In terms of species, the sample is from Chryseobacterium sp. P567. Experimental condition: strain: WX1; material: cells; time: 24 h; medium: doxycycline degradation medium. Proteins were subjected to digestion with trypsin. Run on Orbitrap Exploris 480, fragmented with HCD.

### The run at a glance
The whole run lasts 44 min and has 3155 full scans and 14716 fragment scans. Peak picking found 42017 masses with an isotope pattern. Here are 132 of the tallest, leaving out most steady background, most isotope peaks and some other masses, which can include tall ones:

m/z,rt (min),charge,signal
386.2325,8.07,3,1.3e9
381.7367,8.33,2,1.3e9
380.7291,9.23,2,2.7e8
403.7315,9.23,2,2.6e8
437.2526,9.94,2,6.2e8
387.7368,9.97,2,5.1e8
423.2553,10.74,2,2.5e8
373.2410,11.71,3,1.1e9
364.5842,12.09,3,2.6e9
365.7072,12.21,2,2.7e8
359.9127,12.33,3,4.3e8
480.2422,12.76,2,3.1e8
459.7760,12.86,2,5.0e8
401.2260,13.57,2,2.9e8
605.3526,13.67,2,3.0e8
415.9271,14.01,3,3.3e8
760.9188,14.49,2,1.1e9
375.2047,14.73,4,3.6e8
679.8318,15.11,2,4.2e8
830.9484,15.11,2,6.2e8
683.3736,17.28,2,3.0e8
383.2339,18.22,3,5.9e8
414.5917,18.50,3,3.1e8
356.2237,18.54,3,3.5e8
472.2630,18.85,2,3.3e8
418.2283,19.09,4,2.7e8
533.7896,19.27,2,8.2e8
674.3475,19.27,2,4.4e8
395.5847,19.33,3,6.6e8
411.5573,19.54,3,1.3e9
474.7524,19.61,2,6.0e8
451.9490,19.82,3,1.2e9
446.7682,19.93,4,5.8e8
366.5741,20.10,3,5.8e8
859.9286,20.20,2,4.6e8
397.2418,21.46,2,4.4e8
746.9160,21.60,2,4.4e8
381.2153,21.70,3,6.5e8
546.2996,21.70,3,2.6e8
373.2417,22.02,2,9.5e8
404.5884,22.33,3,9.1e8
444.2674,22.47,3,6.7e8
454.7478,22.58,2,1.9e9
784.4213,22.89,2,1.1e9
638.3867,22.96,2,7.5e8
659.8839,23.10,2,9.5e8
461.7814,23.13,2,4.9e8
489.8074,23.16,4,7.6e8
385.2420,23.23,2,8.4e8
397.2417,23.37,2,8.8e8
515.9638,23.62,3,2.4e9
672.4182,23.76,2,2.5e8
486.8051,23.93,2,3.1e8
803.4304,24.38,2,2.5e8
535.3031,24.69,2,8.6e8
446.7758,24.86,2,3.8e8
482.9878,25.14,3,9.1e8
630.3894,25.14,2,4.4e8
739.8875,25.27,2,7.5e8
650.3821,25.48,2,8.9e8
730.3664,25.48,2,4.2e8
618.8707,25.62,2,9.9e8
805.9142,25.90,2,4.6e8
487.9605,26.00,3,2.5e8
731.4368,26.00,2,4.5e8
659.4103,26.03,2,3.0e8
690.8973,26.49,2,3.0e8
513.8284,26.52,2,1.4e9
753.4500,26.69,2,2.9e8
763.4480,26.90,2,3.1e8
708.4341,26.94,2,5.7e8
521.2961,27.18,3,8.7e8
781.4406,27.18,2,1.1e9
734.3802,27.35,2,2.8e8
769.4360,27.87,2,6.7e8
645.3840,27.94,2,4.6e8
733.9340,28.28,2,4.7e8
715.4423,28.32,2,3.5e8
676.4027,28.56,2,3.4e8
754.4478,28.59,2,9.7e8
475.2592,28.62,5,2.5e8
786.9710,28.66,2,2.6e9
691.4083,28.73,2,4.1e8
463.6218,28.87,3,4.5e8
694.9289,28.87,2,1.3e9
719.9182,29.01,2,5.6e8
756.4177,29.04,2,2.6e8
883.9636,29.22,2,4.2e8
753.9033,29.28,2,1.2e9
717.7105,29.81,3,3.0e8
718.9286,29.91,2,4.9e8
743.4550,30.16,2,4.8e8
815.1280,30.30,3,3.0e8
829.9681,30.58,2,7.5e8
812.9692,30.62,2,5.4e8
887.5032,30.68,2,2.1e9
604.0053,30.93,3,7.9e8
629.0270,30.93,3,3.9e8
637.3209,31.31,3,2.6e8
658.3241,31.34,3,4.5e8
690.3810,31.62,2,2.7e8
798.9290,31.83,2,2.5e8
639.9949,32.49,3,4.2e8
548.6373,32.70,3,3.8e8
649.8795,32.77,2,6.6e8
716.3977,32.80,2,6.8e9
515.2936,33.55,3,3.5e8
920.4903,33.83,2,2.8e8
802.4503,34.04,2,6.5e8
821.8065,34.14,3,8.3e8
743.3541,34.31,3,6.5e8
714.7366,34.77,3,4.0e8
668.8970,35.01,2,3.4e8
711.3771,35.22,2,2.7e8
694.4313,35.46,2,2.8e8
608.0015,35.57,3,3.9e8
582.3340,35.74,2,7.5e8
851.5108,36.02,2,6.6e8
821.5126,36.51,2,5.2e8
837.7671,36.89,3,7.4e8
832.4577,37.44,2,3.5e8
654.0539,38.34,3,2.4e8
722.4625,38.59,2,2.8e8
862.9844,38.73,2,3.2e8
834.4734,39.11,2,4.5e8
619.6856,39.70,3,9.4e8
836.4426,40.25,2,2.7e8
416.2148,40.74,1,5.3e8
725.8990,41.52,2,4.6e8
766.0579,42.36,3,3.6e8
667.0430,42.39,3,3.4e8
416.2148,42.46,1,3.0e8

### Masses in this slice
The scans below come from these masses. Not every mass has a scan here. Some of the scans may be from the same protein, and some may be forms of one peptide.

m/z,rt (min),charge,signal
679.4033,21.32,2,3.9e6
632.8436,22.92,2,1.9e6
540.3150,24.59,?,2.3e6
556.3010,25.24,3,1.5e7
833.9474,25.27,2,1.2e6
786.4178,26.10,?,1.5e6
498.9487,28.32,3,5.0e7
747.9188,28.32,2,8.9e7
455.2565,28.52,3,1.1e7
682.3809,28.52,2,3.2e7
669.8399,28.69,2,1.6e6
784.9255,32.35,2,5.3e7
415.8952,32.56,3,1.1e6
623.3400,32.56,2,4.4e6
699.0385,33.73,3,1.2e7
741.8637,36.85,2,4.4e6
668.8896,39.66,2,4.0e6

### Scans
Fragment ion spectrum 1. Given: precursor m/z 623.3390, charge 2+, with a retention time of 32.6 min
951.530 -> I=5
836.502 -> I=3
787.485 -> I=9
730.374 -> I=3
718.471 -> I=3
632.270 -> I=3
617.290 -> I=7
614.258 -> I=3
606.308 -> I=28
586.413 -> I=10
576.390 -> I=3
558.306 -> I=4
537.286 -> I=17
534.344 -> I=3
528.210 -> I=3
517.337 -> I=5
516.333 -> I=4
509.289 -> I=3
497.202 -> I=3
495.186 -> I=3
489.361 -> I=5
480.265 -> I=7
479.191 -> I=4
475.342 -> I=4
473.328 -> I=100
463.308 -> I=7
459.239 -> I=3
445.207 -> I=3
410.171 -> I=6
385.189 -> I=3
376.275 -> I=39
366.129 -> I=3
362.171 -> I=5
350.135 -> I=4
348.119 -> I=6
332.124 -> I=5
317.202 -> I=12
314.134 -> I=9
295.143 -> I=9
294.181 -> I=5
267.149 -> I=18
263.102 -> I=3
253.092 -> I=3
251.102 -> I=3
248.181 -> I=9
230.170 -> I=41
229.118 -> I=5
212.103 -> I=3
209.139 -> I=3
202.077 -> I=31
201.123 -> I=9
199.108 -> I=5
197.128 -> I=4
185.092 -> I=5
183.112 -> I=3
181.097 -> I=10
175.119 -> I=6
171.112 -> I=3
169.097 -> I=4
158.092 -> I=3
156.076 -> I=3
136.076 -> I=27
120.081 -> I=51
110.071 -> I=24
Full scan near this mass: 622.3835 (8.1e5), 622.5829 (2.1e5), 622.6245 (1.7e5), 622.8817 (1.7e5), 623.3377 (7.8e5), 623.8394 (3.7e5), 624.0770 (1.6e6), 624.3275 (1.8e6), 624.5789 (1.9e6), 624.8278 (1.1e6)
First choice: FFDSYIPK(tmt) 99%
Protein: SusC/RagA family TonB-linked outer membrane protein (EU348_03050, A0A411DIJ2, Chryseobacterium indologenes)
Ion assignments: 473.328 -> y2, 120.081 -> imm. F, 230.170 -> tag ion, 376.275 -> y1, 136.076 -> imm. Y, 267.149 -> a2, 586.413 -> y3, 295.143 -> b2, 348.119 -> internal DSY-H2O, 410.171 -> b3, 951.530 -> y6, 332.124 -> internal FDS-H2O, 350.135 -> internal FDS, 479.191 -> b4-H2O, 263.102 -> internal FD, 366.129 -> internal DSY, 836.502 -> y5, 251.102 -> internal SY, 497.202 -> b4

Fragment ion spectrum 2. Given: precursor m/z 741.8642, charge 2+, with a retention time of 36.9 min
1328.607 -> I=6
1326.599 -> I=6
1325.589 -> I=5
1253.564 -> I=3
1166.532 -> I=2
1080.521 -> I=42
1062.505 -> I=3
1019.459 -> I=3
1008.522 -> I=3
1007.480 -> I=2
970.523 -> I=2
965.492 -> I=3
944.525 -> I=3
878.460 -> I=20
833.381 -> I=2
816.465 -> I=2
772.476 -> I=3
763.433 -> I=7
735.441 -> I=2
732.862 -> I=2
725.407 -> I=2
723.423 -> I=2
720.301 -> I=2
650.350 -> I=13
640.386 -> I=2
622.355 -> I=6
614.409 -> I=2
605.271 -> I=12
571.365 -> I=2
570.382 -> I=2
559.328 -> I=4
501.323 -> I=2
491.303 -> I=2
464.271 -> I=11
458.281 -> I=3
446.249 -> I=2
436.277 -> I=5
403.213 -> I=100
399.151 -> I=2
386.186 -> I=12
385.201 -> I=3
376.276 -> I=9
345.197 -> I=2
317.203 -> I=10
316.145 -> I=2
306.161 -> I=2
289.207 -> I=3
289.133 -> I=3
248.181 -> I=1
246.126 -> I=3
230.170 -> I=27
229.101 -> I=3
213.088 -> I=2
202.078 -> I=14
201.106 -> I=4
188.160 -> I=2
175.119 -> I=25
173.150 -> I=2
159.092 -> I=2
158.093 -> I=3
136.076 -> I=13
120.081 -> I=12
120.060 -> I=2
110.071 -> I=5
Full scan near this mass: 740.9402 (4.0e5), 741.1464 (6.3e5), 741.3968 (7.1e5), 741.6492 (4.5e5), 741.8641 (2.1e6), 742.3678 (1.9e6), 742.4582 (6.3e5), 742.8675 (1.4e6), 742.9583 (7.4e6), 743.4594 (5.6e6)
First choice: (tmt)-SFWLDSDPMR 99%
Protein: SusC/RagA family TonB-linked outer membrane protein (EU348_03050, A0A411DIJ2, Chryseobacterium indologenes)
Ion assignments: 403.213 -> y3, 1080.521 -> b7, 230.170 -> tag ion, 175.119 -> y1, 878.460 -> b5, 650.350 -> b3, 120.081 -> imm. F, 386.186 -> y3-NH3, 605.271 -> y5, 464.271 -> b2, 317.203 -> b1, 763.433 -> b4, 622.355 -> a3, 436.277 -> a2, 201.106 -> internal PM-CO, 229.101 -> internal PM, 289.207 -> a1, 289.133 -> y2-NH3, 385.201 -> y3-H2O, 1019.459 -> y8, 1062.505 -> b7-H2O, 965.492 -> b6, 158.093 -> y1-NH3, 1166.532 -> y9, 159.092 -> imm. W, 720.301 -> y6, 833.381 -> y7, 213.088 -> internal DP, 735.441 -> a4, 306.161 -> y2, 732.862 -> p-H2O 2+

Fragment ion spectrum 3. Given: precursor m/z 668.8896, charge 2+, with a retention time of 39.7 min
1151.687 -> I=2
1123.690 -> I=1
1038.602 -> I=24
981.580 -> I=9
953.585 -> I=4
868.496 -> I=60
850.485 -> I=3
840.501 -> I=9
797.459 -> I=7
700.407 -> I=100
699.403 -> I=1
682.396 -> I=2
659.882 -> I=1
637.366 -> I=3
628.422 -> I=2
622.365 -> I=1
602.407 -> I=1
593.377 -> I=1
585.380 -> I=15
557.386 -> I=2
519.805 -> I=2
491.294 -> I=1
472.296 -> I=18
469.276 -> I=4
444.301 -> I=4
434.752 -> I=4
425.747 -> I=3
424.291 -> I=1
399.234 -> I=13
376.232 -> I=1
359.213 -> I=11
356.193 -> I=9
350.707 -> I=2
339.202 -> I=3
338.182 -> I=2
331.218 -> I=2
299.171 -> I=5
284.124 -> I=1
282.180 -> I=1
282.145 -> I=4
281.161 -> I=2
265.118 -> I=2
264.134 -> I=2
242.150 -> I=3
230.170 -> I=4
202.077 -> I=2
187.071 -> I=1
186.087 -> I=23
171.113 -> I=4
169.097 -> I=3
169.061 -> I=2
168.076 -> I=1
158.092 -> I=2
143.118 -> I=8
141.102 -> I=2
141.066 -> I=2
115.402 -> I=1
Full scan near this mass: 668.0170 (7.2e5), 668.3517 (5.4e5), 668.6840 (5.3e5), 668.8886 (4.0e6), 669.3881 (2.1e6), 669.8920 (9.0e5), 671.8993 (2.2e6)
First choice: unassigned

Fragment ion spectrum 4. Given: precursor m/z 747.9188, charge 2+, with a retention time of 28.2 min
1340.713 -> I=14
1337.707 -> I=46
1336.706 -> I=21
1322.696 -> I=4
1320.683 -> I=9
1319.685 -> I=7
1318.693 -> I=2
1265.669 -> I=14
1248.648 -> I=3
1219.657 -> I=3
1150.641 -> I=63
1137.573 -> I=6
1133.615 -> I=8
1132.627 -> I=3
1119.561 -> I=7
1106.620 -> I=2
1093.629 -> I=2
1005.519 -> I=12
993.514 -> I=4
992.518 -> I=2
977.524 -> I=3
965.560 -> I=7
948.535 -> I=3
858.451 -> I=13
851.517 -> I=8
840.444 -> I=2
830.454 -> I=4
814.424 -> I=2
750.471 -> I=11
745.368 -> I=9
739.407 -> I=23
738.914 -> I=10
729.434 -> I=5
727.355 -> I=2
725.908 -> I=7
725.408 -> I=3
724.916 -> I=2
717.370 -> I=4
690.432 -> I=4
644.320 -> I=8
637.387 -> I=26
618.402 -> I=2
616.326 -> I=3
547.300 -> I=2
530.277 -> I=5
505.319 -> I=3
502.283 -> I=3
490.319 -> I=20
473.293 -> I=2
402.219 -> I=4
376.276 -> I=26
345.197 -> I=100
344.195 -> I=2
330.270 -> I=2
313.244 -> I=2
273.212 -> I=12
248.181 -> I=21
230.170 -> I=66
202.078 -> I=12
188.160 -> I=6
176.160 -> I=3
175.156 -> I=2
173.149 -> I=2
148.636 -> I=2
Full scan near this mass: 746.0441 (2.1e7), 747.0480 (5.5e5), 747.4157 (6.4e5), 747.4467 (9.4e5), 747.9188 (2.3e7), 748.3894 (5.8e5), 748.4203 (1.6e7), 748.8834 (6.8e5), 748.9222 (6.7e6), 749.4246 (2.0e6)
First choice: (tmt)-N(deam)GQNTLFNK(tmt) 99%
Protein: Enoyl-CoA hydratase (EU348_13070, A0A411DNW8, Chryseobacterium indologenes)
Ion assignments: 345.197 -> b1, 230.170 -> tag ion, 1150.641 -> y8, 637.387 -> y3, 376.276 -> y1, 739.407 -> p-NH3 2+, 490.319 -> y2, 858.451 -> b6, 1005.519 -> b7, 750.471 -> y4, 738.914 -> p-H2O 2+, 745.368 -> b5, 644.320 -> b4, 851.517 -> y5, 1133.615 -> y8-NH3, 1119.561 -> b8, 965.560 -> y6, 530.277 -> b3, 830.454 -> a6, 717.370 -> a5, 402.219 -> b2, 502.283 -> a3, 948.535 -> y6-NH3, 1132.627 -> y8-H2O, 977.524 -> a7, 616.326 -> a4, 727.355 -> b5-H2O, 840.444 -> b6-H2O, 1093.629 -> y7, 473.293 -> y2-NH3

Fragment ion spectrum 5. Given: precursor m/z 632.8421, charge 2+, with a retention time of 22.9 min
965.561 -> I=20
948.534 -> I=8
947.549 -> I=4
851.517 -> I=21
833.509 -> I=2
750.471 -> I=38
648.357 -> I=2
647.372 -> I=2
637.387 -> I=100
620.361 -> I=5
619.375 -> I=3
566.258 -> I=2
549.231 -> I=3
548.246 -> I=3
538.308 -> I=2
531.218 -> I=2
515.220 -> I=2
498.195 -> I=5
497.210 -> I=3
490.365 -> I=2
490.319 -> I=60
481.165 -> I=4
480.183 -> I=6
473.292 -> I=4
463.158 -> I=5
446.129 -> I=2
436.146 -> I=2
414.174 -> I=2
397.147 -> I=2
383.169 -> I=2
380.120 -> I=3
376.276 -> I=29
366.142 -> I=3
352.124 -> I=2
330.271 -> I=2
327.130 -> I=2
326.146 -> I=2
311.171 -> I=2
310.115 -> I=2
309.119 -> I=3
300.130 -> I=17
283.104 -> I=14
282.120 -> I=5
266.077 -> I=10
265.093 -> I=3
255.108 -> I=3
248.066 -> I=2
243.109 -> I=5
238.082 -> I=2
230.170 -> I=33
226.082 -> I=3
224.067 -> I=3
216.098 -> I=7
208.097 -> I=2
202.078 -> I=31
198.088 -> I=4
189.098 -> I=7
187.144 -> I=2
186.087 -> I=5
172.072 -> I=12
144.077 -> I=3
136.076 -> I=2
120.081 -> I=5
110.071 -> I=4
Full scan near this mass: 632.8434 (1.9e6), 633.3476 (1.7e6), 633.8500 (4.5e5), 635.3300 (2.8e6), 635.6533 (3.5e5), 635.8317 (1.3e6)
Compared with scan 4, this peptide measures about 230.15 Da lighter. The peaks in common include scan 4's y1, y2, y3, y4, y5 and y6. Moved by the same mass: that scan's b2 to 172.072, b3 to 300.130, b4 to 414.174, b5 to 515.220.
First choice: NGQNTLFNK(tmt) 90%
Protein: Enoyl-CoA hydratase (EU348_13070, A0A411DNW8, Chryseobacterium indologenes)
Ion assignments: 637.387 -> y3, 490.319 -> y2, 750.471 -> y4, 230.170 -> tag ion, 376.276 -> y1, 851.517 -> y5, 965.561 -> y6, 300.130 -> b3, 283.104 -> b3-NH3, 172.072 -> b2, 948.534 -> y6-NH3, 216.098 -> internal NT, 620.361 -> y3-NH3, 282.120 -> b3-H2O, 243.109 -> internal QN, 498.195 -> b5-NH3, 186.087 -> internal GQ, 120.081 -> imm. F, 473.292 -> y2-NH3, 198.088 -> internal NT-H2O, 947.549 -> y6-H2O, 497.210 -> b5-H2O, 144.077 -> a2, 619.375 -> y3-H2O, 414.174 -> b4, 538.308 -> y7-H2O 2+, 397.147 -> b4-NH3, 515.220 -> b5, 833.509 -> y5-H2O

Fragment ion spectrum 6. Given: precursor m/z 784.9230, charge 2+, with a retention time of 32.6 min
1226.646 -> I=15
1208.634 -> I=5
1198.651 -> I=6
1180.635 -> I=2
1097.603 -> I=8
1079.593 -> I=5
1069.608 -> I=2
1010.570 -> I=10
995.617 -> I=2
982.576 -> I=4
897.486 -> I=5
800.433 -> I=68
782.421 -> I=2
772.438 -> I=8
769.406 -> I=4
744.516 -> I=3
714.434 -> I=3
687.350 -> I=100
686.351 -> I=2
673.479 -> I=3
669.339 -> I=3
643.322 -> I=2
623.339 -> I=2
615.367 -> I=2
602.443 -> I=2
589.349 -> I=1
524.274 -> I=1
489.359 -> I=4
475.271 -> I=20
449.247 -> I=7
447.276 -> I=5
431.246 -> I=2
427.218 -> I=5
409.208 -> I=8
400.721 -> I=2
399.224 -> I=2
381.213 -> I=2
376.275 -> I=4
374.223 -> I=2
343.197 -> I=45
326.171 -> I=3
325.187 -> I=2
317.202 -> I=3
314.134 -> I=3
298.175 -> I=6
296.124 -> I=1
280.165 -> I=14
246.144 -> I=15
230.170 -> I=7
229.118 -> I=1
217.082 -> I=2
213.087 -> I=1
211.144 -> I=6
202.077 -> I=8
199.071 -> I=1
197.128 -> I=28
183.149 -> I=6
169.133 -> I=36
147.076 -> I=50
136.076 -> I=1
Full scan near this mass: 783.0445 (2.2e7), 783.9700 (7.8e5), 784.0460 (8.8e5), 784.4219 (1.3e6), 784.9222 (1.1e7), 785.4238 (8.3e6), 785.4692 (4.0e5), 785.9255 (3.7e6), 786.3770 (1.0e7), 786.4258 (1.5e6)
First choice: (tmt)-SGTPDIPLSEPVQ 99%
Protein: Cupin (EU348_09015, A0A411DLV4, Chryseobacterium indologenes)
Ion assignments: 687.350 -> b5, 800.433 -> b6, 147.076 -> y1, 343.197 -> y3, 169.133 -> internal PV-CO, 197.128 -> internal PV, 475.271 -> b3, 1226.646 -> b10, 246.144 -> y2, 280.165 -> internal PLS-H2O, 1010.570 -> b8, 772.438 -> a6, 1097.603 -> b9, 230.170 -> tag ion, 183.149 -> internal IP-CO, 211.144 -> internal IP, 1198.651 -> a10, 298.175 -> internal PLS, 1208.634 -> b10-H2O, 897.486 -> b7, 447.276 -> a3, 427.218 -> internal TPDI, 1079.593 -> b9-H2O, 982.576 -> a8, 769.406 -> y7, 326.171 -> y3-NH3, 314.134 -> internal TPD, 317.202 -> b1, 669.339 -> b5-H2O, 217.082 -> internal SE, 374.223 -> b2, 782.421 -> b6-H2O, 1069.608 -> a9, 325.187 -> y3-H2O, 623.339 -> internal PDIPLS, 524.274 -> internal PLSEP, 213.087 -> internal PD, 199.071 -> internal SE-H2O, 229.118 -> y2-NH3, 296.124 -> internal TPD-H2O

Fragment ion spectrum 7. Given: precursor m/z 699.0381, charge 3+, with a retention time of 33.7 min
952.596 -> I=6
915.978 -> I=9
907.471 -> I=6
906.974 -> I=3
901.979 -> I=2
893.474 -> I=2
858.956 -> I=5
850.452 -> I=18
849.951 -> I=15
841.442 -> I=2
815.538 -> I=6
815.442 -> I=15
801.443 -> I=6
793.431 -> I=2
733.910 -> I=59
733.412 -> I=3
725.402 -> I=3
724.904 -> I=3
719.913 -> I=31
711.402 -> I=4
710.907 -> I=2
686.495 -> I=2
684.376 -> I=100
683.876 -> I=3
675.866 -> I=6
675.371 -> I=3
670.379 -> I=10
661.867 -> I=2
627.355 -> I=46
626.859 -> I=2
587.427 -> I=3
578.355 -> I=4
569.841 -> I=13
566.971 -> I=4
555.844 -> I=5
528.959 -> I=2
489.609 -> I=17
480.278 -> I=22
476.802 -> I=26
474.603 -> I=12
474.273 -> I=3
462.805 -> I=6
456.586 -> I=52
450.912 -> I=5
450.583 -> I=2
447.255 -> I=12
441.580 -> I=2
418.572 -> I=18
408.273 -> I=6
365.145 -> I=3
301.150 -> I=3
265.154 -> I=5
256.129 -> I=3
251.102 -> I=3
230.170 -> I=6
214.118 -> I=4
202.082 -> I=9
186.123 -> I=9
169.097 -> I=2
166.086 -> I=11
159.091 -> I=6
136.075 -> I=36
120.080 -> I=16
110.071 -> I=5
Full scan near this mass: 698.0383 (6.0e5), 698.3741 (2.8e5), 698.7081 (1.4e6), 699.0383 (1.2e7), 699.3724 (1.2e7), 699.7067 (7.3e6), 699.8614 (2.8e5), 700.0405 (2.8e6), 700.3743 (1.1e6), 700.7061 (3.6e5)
First choice: (tmt)-K(tmt)VEHWDNVYSNVF 99%
Protein: TonB-dependent siderophore receptor (EU348_19685, A0A411DSC4, Chryseobacterium indologenes)
Ion assignments: 684.376 -> b7 2+, 733.910 -> b8 2+, 627.355 -> b6 2+, 136.075 -> imm. Y, 476.802 -> b4 2+, 850.452 -> b10-NH3 2+, 120.080 -> imm. F, 849.951 -> b10-H2O 2+, 815.442 -> b9 2+, 569.841 -> b5 2+, 166.086 -> y1, 915.978 -> b11 2+, 186.123 -> internal NV-CO, 202.082 -> internal SN, 815.538 -> b3, 159.091 -> imm. W, 408.273 -> b3 2+, 675.866 -> b7-NH3 2+, 230.170 -> tag ion, 952.596 -> b4, 907.471 -> b11-NH3 2+, 265.154 -> y2, 858.956 -> b10 2+, 110.071 -> imm. H, 214.118 -> internal NV, 587.427 -> b1, 725.402 -> b8-NH3 2+, 724.904 -> b8-H2O 2+, 675.371 -> b7-H2O 2+, 906.974 -> b11-H2O 2+, 251.102 -> internal YS, 365.145 -> internal YSN, 301.150 -> internal SNV, 686.495 -> b2

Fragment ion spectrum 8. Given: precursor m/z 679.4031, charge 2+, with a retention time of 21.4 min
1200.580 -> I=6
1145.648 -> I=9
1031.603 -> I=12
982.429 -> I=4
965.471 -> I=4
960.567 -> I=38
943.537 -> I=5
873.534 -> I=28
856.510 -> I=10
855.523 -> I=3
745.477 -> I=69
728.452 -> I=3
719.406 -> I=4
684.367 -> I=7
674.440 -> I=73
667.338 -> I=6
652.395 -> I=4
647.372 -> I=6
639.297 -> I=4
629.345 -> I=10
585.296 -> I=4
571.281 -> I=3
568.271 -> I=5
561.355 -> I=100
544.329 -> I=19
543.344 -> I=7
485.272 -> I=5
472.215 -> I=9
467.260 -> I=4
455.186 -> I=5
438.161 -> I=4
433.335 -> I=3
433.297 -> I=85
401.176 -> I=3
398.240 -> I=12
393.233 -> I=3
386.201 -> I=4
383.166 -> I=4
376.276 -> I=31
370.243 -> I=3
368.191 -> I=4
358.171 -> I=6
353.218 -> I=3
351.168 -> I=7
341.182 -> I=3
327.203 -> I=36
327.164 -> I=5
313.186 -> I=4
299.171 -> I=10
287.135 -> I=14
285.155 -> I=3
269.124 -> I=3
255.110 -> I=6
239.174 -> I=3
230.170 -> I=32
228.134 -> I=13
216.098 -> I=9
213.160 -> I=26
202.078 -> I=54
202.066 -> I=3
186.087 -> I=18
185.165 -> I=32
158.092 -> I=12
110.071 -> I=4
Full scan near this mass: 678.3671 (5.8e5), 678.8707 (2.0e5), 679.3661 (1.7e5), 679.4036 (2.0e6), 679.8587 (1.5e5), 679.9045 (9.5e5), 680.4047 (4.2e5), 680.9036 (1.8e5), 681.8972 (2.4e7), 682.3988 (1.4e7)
First choice: VLNASQAIQGK(tmt) 99%
Protein: SusC/RagA family TonB-linked outer membrane protein (EU348_03050, A0A411DIJ2, Chryseobacterium indologenes)
Ion assignments: 561.355 -> y3, 433.297 -> y2, 674.440 -> y4, 745.477 -> y5, 960.567 -> y7, 327.203 -> b3, 230.170 -> tag ion, 185.165 -> a2, 376.276 -> y1, 873.534 -> y6, 213.160 -> b2, 544.329 -> y3-NH3, 186.087 -> internal NA, 287.135 -> internal ASQ, 228.134 -> internal LN, 1031.603 -> y8, 158.092 -> internal NA-CO, 398.240 -> b4, 856.510 -> y6-NH3, 299.171 -> internal LNA, 216.098 -> internal SQ, 1145.648 -> y9, 684.367 -> b7, 543.344 -> y3-H2O, 358.171 -> internal ASQA, 667.338 -> b7-NH3, 943.537 -> y7-NH3, 485.272 -> b5, 386.201 -> internal LNAS, 313.186 -> internal QAI, 467.260 -> b5-H2O, 728.452 -> y5-NH3, 401.176 -> internal NASQ, 370.243 -> a4, 269.124 -> internal ASQ-H2O

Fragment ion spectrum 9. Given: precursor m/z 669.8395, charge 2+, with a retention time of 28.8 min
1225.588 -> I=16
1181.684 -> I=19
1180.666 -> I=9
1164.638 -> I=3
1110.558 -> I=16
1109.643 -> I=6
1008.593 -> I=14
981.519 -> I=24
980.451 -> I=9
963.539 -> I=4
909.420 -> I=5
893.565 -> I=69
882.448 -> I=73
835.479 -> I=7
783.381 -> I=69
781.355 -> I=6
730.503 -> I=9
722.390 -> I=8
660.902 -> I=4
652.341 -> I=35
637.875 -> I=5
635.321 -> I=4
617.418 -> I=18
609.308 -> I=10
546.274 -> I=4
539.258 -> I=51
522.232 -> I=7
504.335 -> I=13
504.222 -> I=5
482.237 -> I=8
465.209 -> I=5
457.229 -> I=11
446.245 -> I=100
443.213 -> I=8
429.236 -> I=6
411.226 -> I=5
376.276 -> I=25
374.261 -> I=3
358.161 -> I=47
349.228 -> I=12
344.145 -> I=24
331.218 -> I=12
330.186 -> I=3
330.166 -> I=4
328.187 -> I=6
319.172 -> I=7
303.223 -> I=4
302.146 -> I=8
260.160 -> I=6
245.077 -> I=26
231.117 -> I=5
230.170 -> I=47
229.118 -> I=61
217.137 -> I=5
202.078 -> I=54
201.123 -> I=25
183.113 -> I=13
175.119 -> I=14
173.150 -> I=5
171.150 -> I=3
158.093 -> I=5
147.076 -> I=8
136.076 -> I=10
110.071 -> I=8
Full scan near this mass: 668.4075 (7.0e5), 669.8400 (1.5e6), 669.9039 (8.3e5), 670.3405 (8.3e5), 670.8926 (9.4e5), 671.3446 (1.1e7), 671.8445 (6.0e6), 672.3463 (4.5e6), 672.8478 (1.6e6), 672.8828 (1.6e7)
First choice: IDEVVMIGYGSR 99%
Protein: SusC/RagA family TonB-linked outer membrane protein (EU348_03050, A0A411DIJ2, Chryseobacterium indologenes)
Ion assignments: 882.448 -> y8, 783.381 -> y7, 229.118 -> b2, 539.258 -> y5, 358.161 -> b3, 652.341 -> y6, 245.077 -> internal DE, 201.123 -> a2, 344.145 -> internal DEV, 981.519 -> y9, 1110.558 -> y10, 1225.588 -> y11, 175.119 -> y1, 457.229 -> b4, 136.076 -> imm. Y, 443.213 -> internal DEVV, 482.237 -> y4, 302.146 -> y3-NH3, 522.232 -> y5-NH3, 319.172 -> y3, 429.236 -> a4, 328.187 -> internal EVV, 465.209 -> y4-NH3, 158.093 -> y1-NH3, 231.117 -> internal VM, 330.166 -> a3, 635.321 -> y6-NH3, 330.186 -> internal VVM

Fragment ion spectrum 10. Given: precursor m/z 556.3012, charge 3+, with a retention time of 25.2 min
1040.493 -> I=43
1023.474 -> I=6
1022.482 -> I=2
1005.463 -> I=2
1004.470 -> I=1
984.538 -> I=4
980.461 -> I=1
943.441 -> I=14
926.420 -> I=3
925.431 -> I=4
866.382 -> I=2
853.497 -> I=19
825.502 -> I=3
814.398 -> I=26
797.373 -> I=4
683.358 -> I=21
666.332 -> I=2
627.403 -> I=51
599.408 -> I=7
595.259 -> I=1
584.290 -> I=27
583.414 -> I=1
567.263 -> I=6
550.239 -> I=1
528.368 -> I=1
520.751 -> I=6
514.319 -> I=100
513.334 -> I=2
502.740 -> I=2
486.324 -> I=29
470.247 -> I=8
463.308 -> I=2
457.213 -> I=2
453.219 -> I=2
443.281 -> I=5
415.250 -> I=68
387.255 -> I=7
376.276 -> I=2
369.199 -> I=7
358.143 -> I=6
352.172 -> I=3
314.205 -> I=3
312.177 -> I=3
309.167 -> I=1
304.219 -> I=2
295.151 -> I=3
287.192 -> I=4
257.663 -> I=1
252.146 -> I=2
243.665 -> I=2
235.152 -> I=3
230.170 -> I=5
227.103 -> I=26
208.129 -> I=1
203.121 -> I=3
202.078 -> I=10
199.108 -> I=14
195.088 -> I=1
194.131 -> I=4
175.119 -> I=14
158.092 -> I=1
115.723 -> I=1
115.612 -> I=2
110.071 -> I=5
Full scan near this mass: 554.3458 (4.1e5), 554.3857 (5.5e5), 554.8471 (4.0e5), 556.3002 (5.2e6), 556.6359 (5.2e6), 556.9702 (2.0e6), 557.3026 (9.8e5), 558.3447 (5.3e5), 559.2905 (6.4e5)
First choice: (tmt)-GQVLPEMVNTGHR 99%
Protein: Cupin (EU348_09015, A0A411DLV4, Chryseobacterium indologenes)
Ion assignments: 514.319 -> b3, 415.250 -> b2, 627.403 -> b4, 1040.493 -> y9, 486.324 -> a3, 584.290 -> y5, 814.398 -> y7, 227.103 -> internal PE, 683.358 -> y6, 853.497 -> b6, 943.441 -> y8, 175.119 -> y1, 199.108 -> internal PE-CO, 470.247 -> y4, 599.408 -> a4, 369.199 -> y3, 387.255 -> a2, 567.263 -> y5-NH3, 1023.474 -> y9-NH3, 358.143 -> internal PEM, 520.751 -> y9 2+, 110.071 -> imm. H, 230.170 -> tag ion, 984.538 -> b7, 287.192 -> b1, 797.373 -> y7-NH3, 925.431 -> y8-H2O, 926.420 -> y8-NH3, 295.151 -> y2-NH3, 825.502 -> a6, 312.177 -> y2, 352.172 -> y3-NH3, 666.332 -> y6-NH3, 1022.482 -> y9-H2O, 453.219 -> y4-NH3, 457.213 -> internal PEMV, 158.092 -> y1-NH3, 195.088 -> internal GH

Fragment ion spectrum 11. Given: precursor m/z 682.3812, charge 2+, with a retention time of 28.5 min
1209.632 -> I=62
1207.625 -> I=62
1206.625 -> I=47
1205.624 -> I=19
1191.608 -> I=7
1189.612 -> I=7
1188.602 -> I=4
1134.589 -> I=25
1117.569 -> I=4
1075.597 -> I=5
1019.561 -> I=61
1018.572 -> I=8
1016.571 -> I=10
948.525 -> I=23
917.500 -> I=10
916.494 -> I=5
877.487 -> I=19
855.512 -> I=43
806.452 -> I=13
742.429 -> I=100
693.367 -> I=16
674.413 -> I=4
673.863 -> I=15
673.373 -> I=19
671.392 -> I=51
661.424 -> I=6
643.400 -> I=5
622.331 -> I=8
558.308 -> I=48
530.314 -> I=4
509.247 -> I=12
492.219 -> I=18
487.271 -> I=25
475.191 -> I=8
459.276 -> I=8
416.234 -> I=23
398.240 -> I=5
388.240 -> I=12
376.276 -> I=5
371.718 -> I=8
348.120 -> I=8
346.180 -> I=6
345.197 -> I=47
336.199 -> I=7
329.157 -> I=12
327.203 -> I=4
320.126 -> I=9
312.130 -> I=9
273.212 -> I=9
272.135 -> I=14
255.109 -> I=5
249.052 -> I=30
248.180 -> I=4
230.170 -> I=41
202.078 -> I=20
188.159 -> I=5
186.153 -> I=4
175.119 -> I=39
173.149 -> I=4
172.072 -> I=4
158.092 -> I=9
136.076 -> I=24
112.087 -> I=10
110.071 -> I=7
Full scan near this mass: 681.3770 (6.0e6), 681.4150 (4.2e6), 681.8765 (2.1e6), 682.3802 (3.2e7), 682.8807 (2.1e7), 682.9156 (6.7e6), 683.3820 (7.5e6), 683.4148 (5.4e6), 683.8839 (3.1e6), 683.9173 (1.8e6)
First choice: (tmt)-DAAALAIYGNR 99%
Protein: SusC/RagA family TonB-linked outer membrane protein (EU348_03050, A0A411DIJ2, Chryseobacterium indologenes)
Ion assignments: 742.429 -> b6, 1019.561 -> y10, 671.392 -> b5, 558.308 -> b4, 345.197 -> b1, 855.512 -> b7, 230.170 -> tag ion, 175.119 -> y1, 487.271 -> b3, 136.076 -> imm. Y, 948.525 -> y9, 416.234 -> b2, 877.487 -> y8, 673.373 -> p-H2O 2+, 492.219 -> y4-NH3, 693.367 -> y6, 673.863 -> p-NH3 2+, 272.135 -> y2-NH3, 806.452 -> y7, 329.157 -> y3-NH3, 509.247 -> y4, 388.240 -> a2, 112.087 -> imm. R-NH3, 158.092 -> y1-NH3, 622.331 -> y5, 459.276 -> a3, 1018.572 -> b8, 346.180 -> y3, 643.400 -> a5, 1075.597 -> b9, 327.203 -> internal AAAL, 530.314 -> a4, 172.072 -> internal GN

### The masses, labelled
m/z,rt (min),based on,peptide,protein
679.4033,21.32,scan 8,VLNASQAIQGK(tmt),SusC/RagA family TonB-linked outer membrane protein (A0A411DIJ2)
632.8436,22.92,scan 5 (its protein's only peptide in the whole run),NGQNTLFNK(tmt),Enoyl-CoA hydratase (A0A411DNW8) (rests on one peptide)
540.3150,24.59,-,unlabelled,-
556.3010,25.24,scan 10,(tmt)-GQVLPEMVNTGHR,Cupin (A0A411DLV4)
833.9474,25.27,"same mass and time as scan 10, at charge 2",(tmt)-GQVLPEMVNTGHR,Cupin (A0A411DLV4)
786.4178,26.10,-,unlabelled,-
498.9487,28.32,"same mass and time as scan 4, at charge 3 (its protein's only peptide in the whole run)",(tmt)-N(deam)GQNTLFNK(tmt),Enoyl-CoA hydratase (A0A411DNW8) (rests on one peptide)
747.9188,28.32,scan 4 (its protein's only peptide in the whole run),(tmt)-N(deam)GQNTLFNK(tmt),Enoyl-CoA hydratase (A0A411DNW8) (rests on one peptide)
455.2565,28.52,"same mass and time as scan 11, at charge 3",(tmt)-DAAALAIYGNR,SusC/RagA family TonB-linked outer membrane protein (A0A411DIJ2)
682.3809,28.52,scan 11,(tmt)-DAAALAIYGNR,SusC/RagA family TonB-linked outer membrane protein (A0A411DIJ2)
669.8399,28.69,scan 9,IDEVVMIGYGSR,SusC/RagA family TonB-linked outer membrane protein (A0A411DIJ2)
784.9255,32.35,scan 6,(tmt)-SGTPDIPLSEPVQ,Cupin (A0A411DLV4)
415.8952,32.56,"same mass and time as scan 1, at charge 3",FFDSYIPK(tmt),SusC/RagA family TonB-linked outer membrane protein (A0A411DIJ2)
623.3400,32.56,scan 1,FFDSYIPK(tmt),SusC/RagA family TonB-linked outer membrane protein (A0A411DIJ2)
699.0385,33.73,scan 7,(tmt)-K(tmt)VEHWDNVYSNVF,TonB-dependent siderophore receptor (A0A411DSC4)
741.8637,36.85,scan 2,(tmt)-SFWLDSDPMR,SusC/RagA family TonB-linked outer membrane protein (A0A411DIJ2)
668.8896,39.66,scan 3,unlabelled,-

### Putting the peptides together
- Scans 1, 2, 8, 9 and 11: 5 peptides of SusC/RagA family TonB-linked outer membrane protein (EU348_03050, A0A411DIJ2, Chryseobacterium indologenes). These scans cover residues 35-46, 68-78, 138-148, 392-401 and 779-786 of its 949 residues.
- Scans 6 and 10: 2 peptides of Cupin (EU348_09015, A0A411DLV4, Chryseobacterium indologenes). These scans cover residues 111-123 and 138-150 of its 150 residues.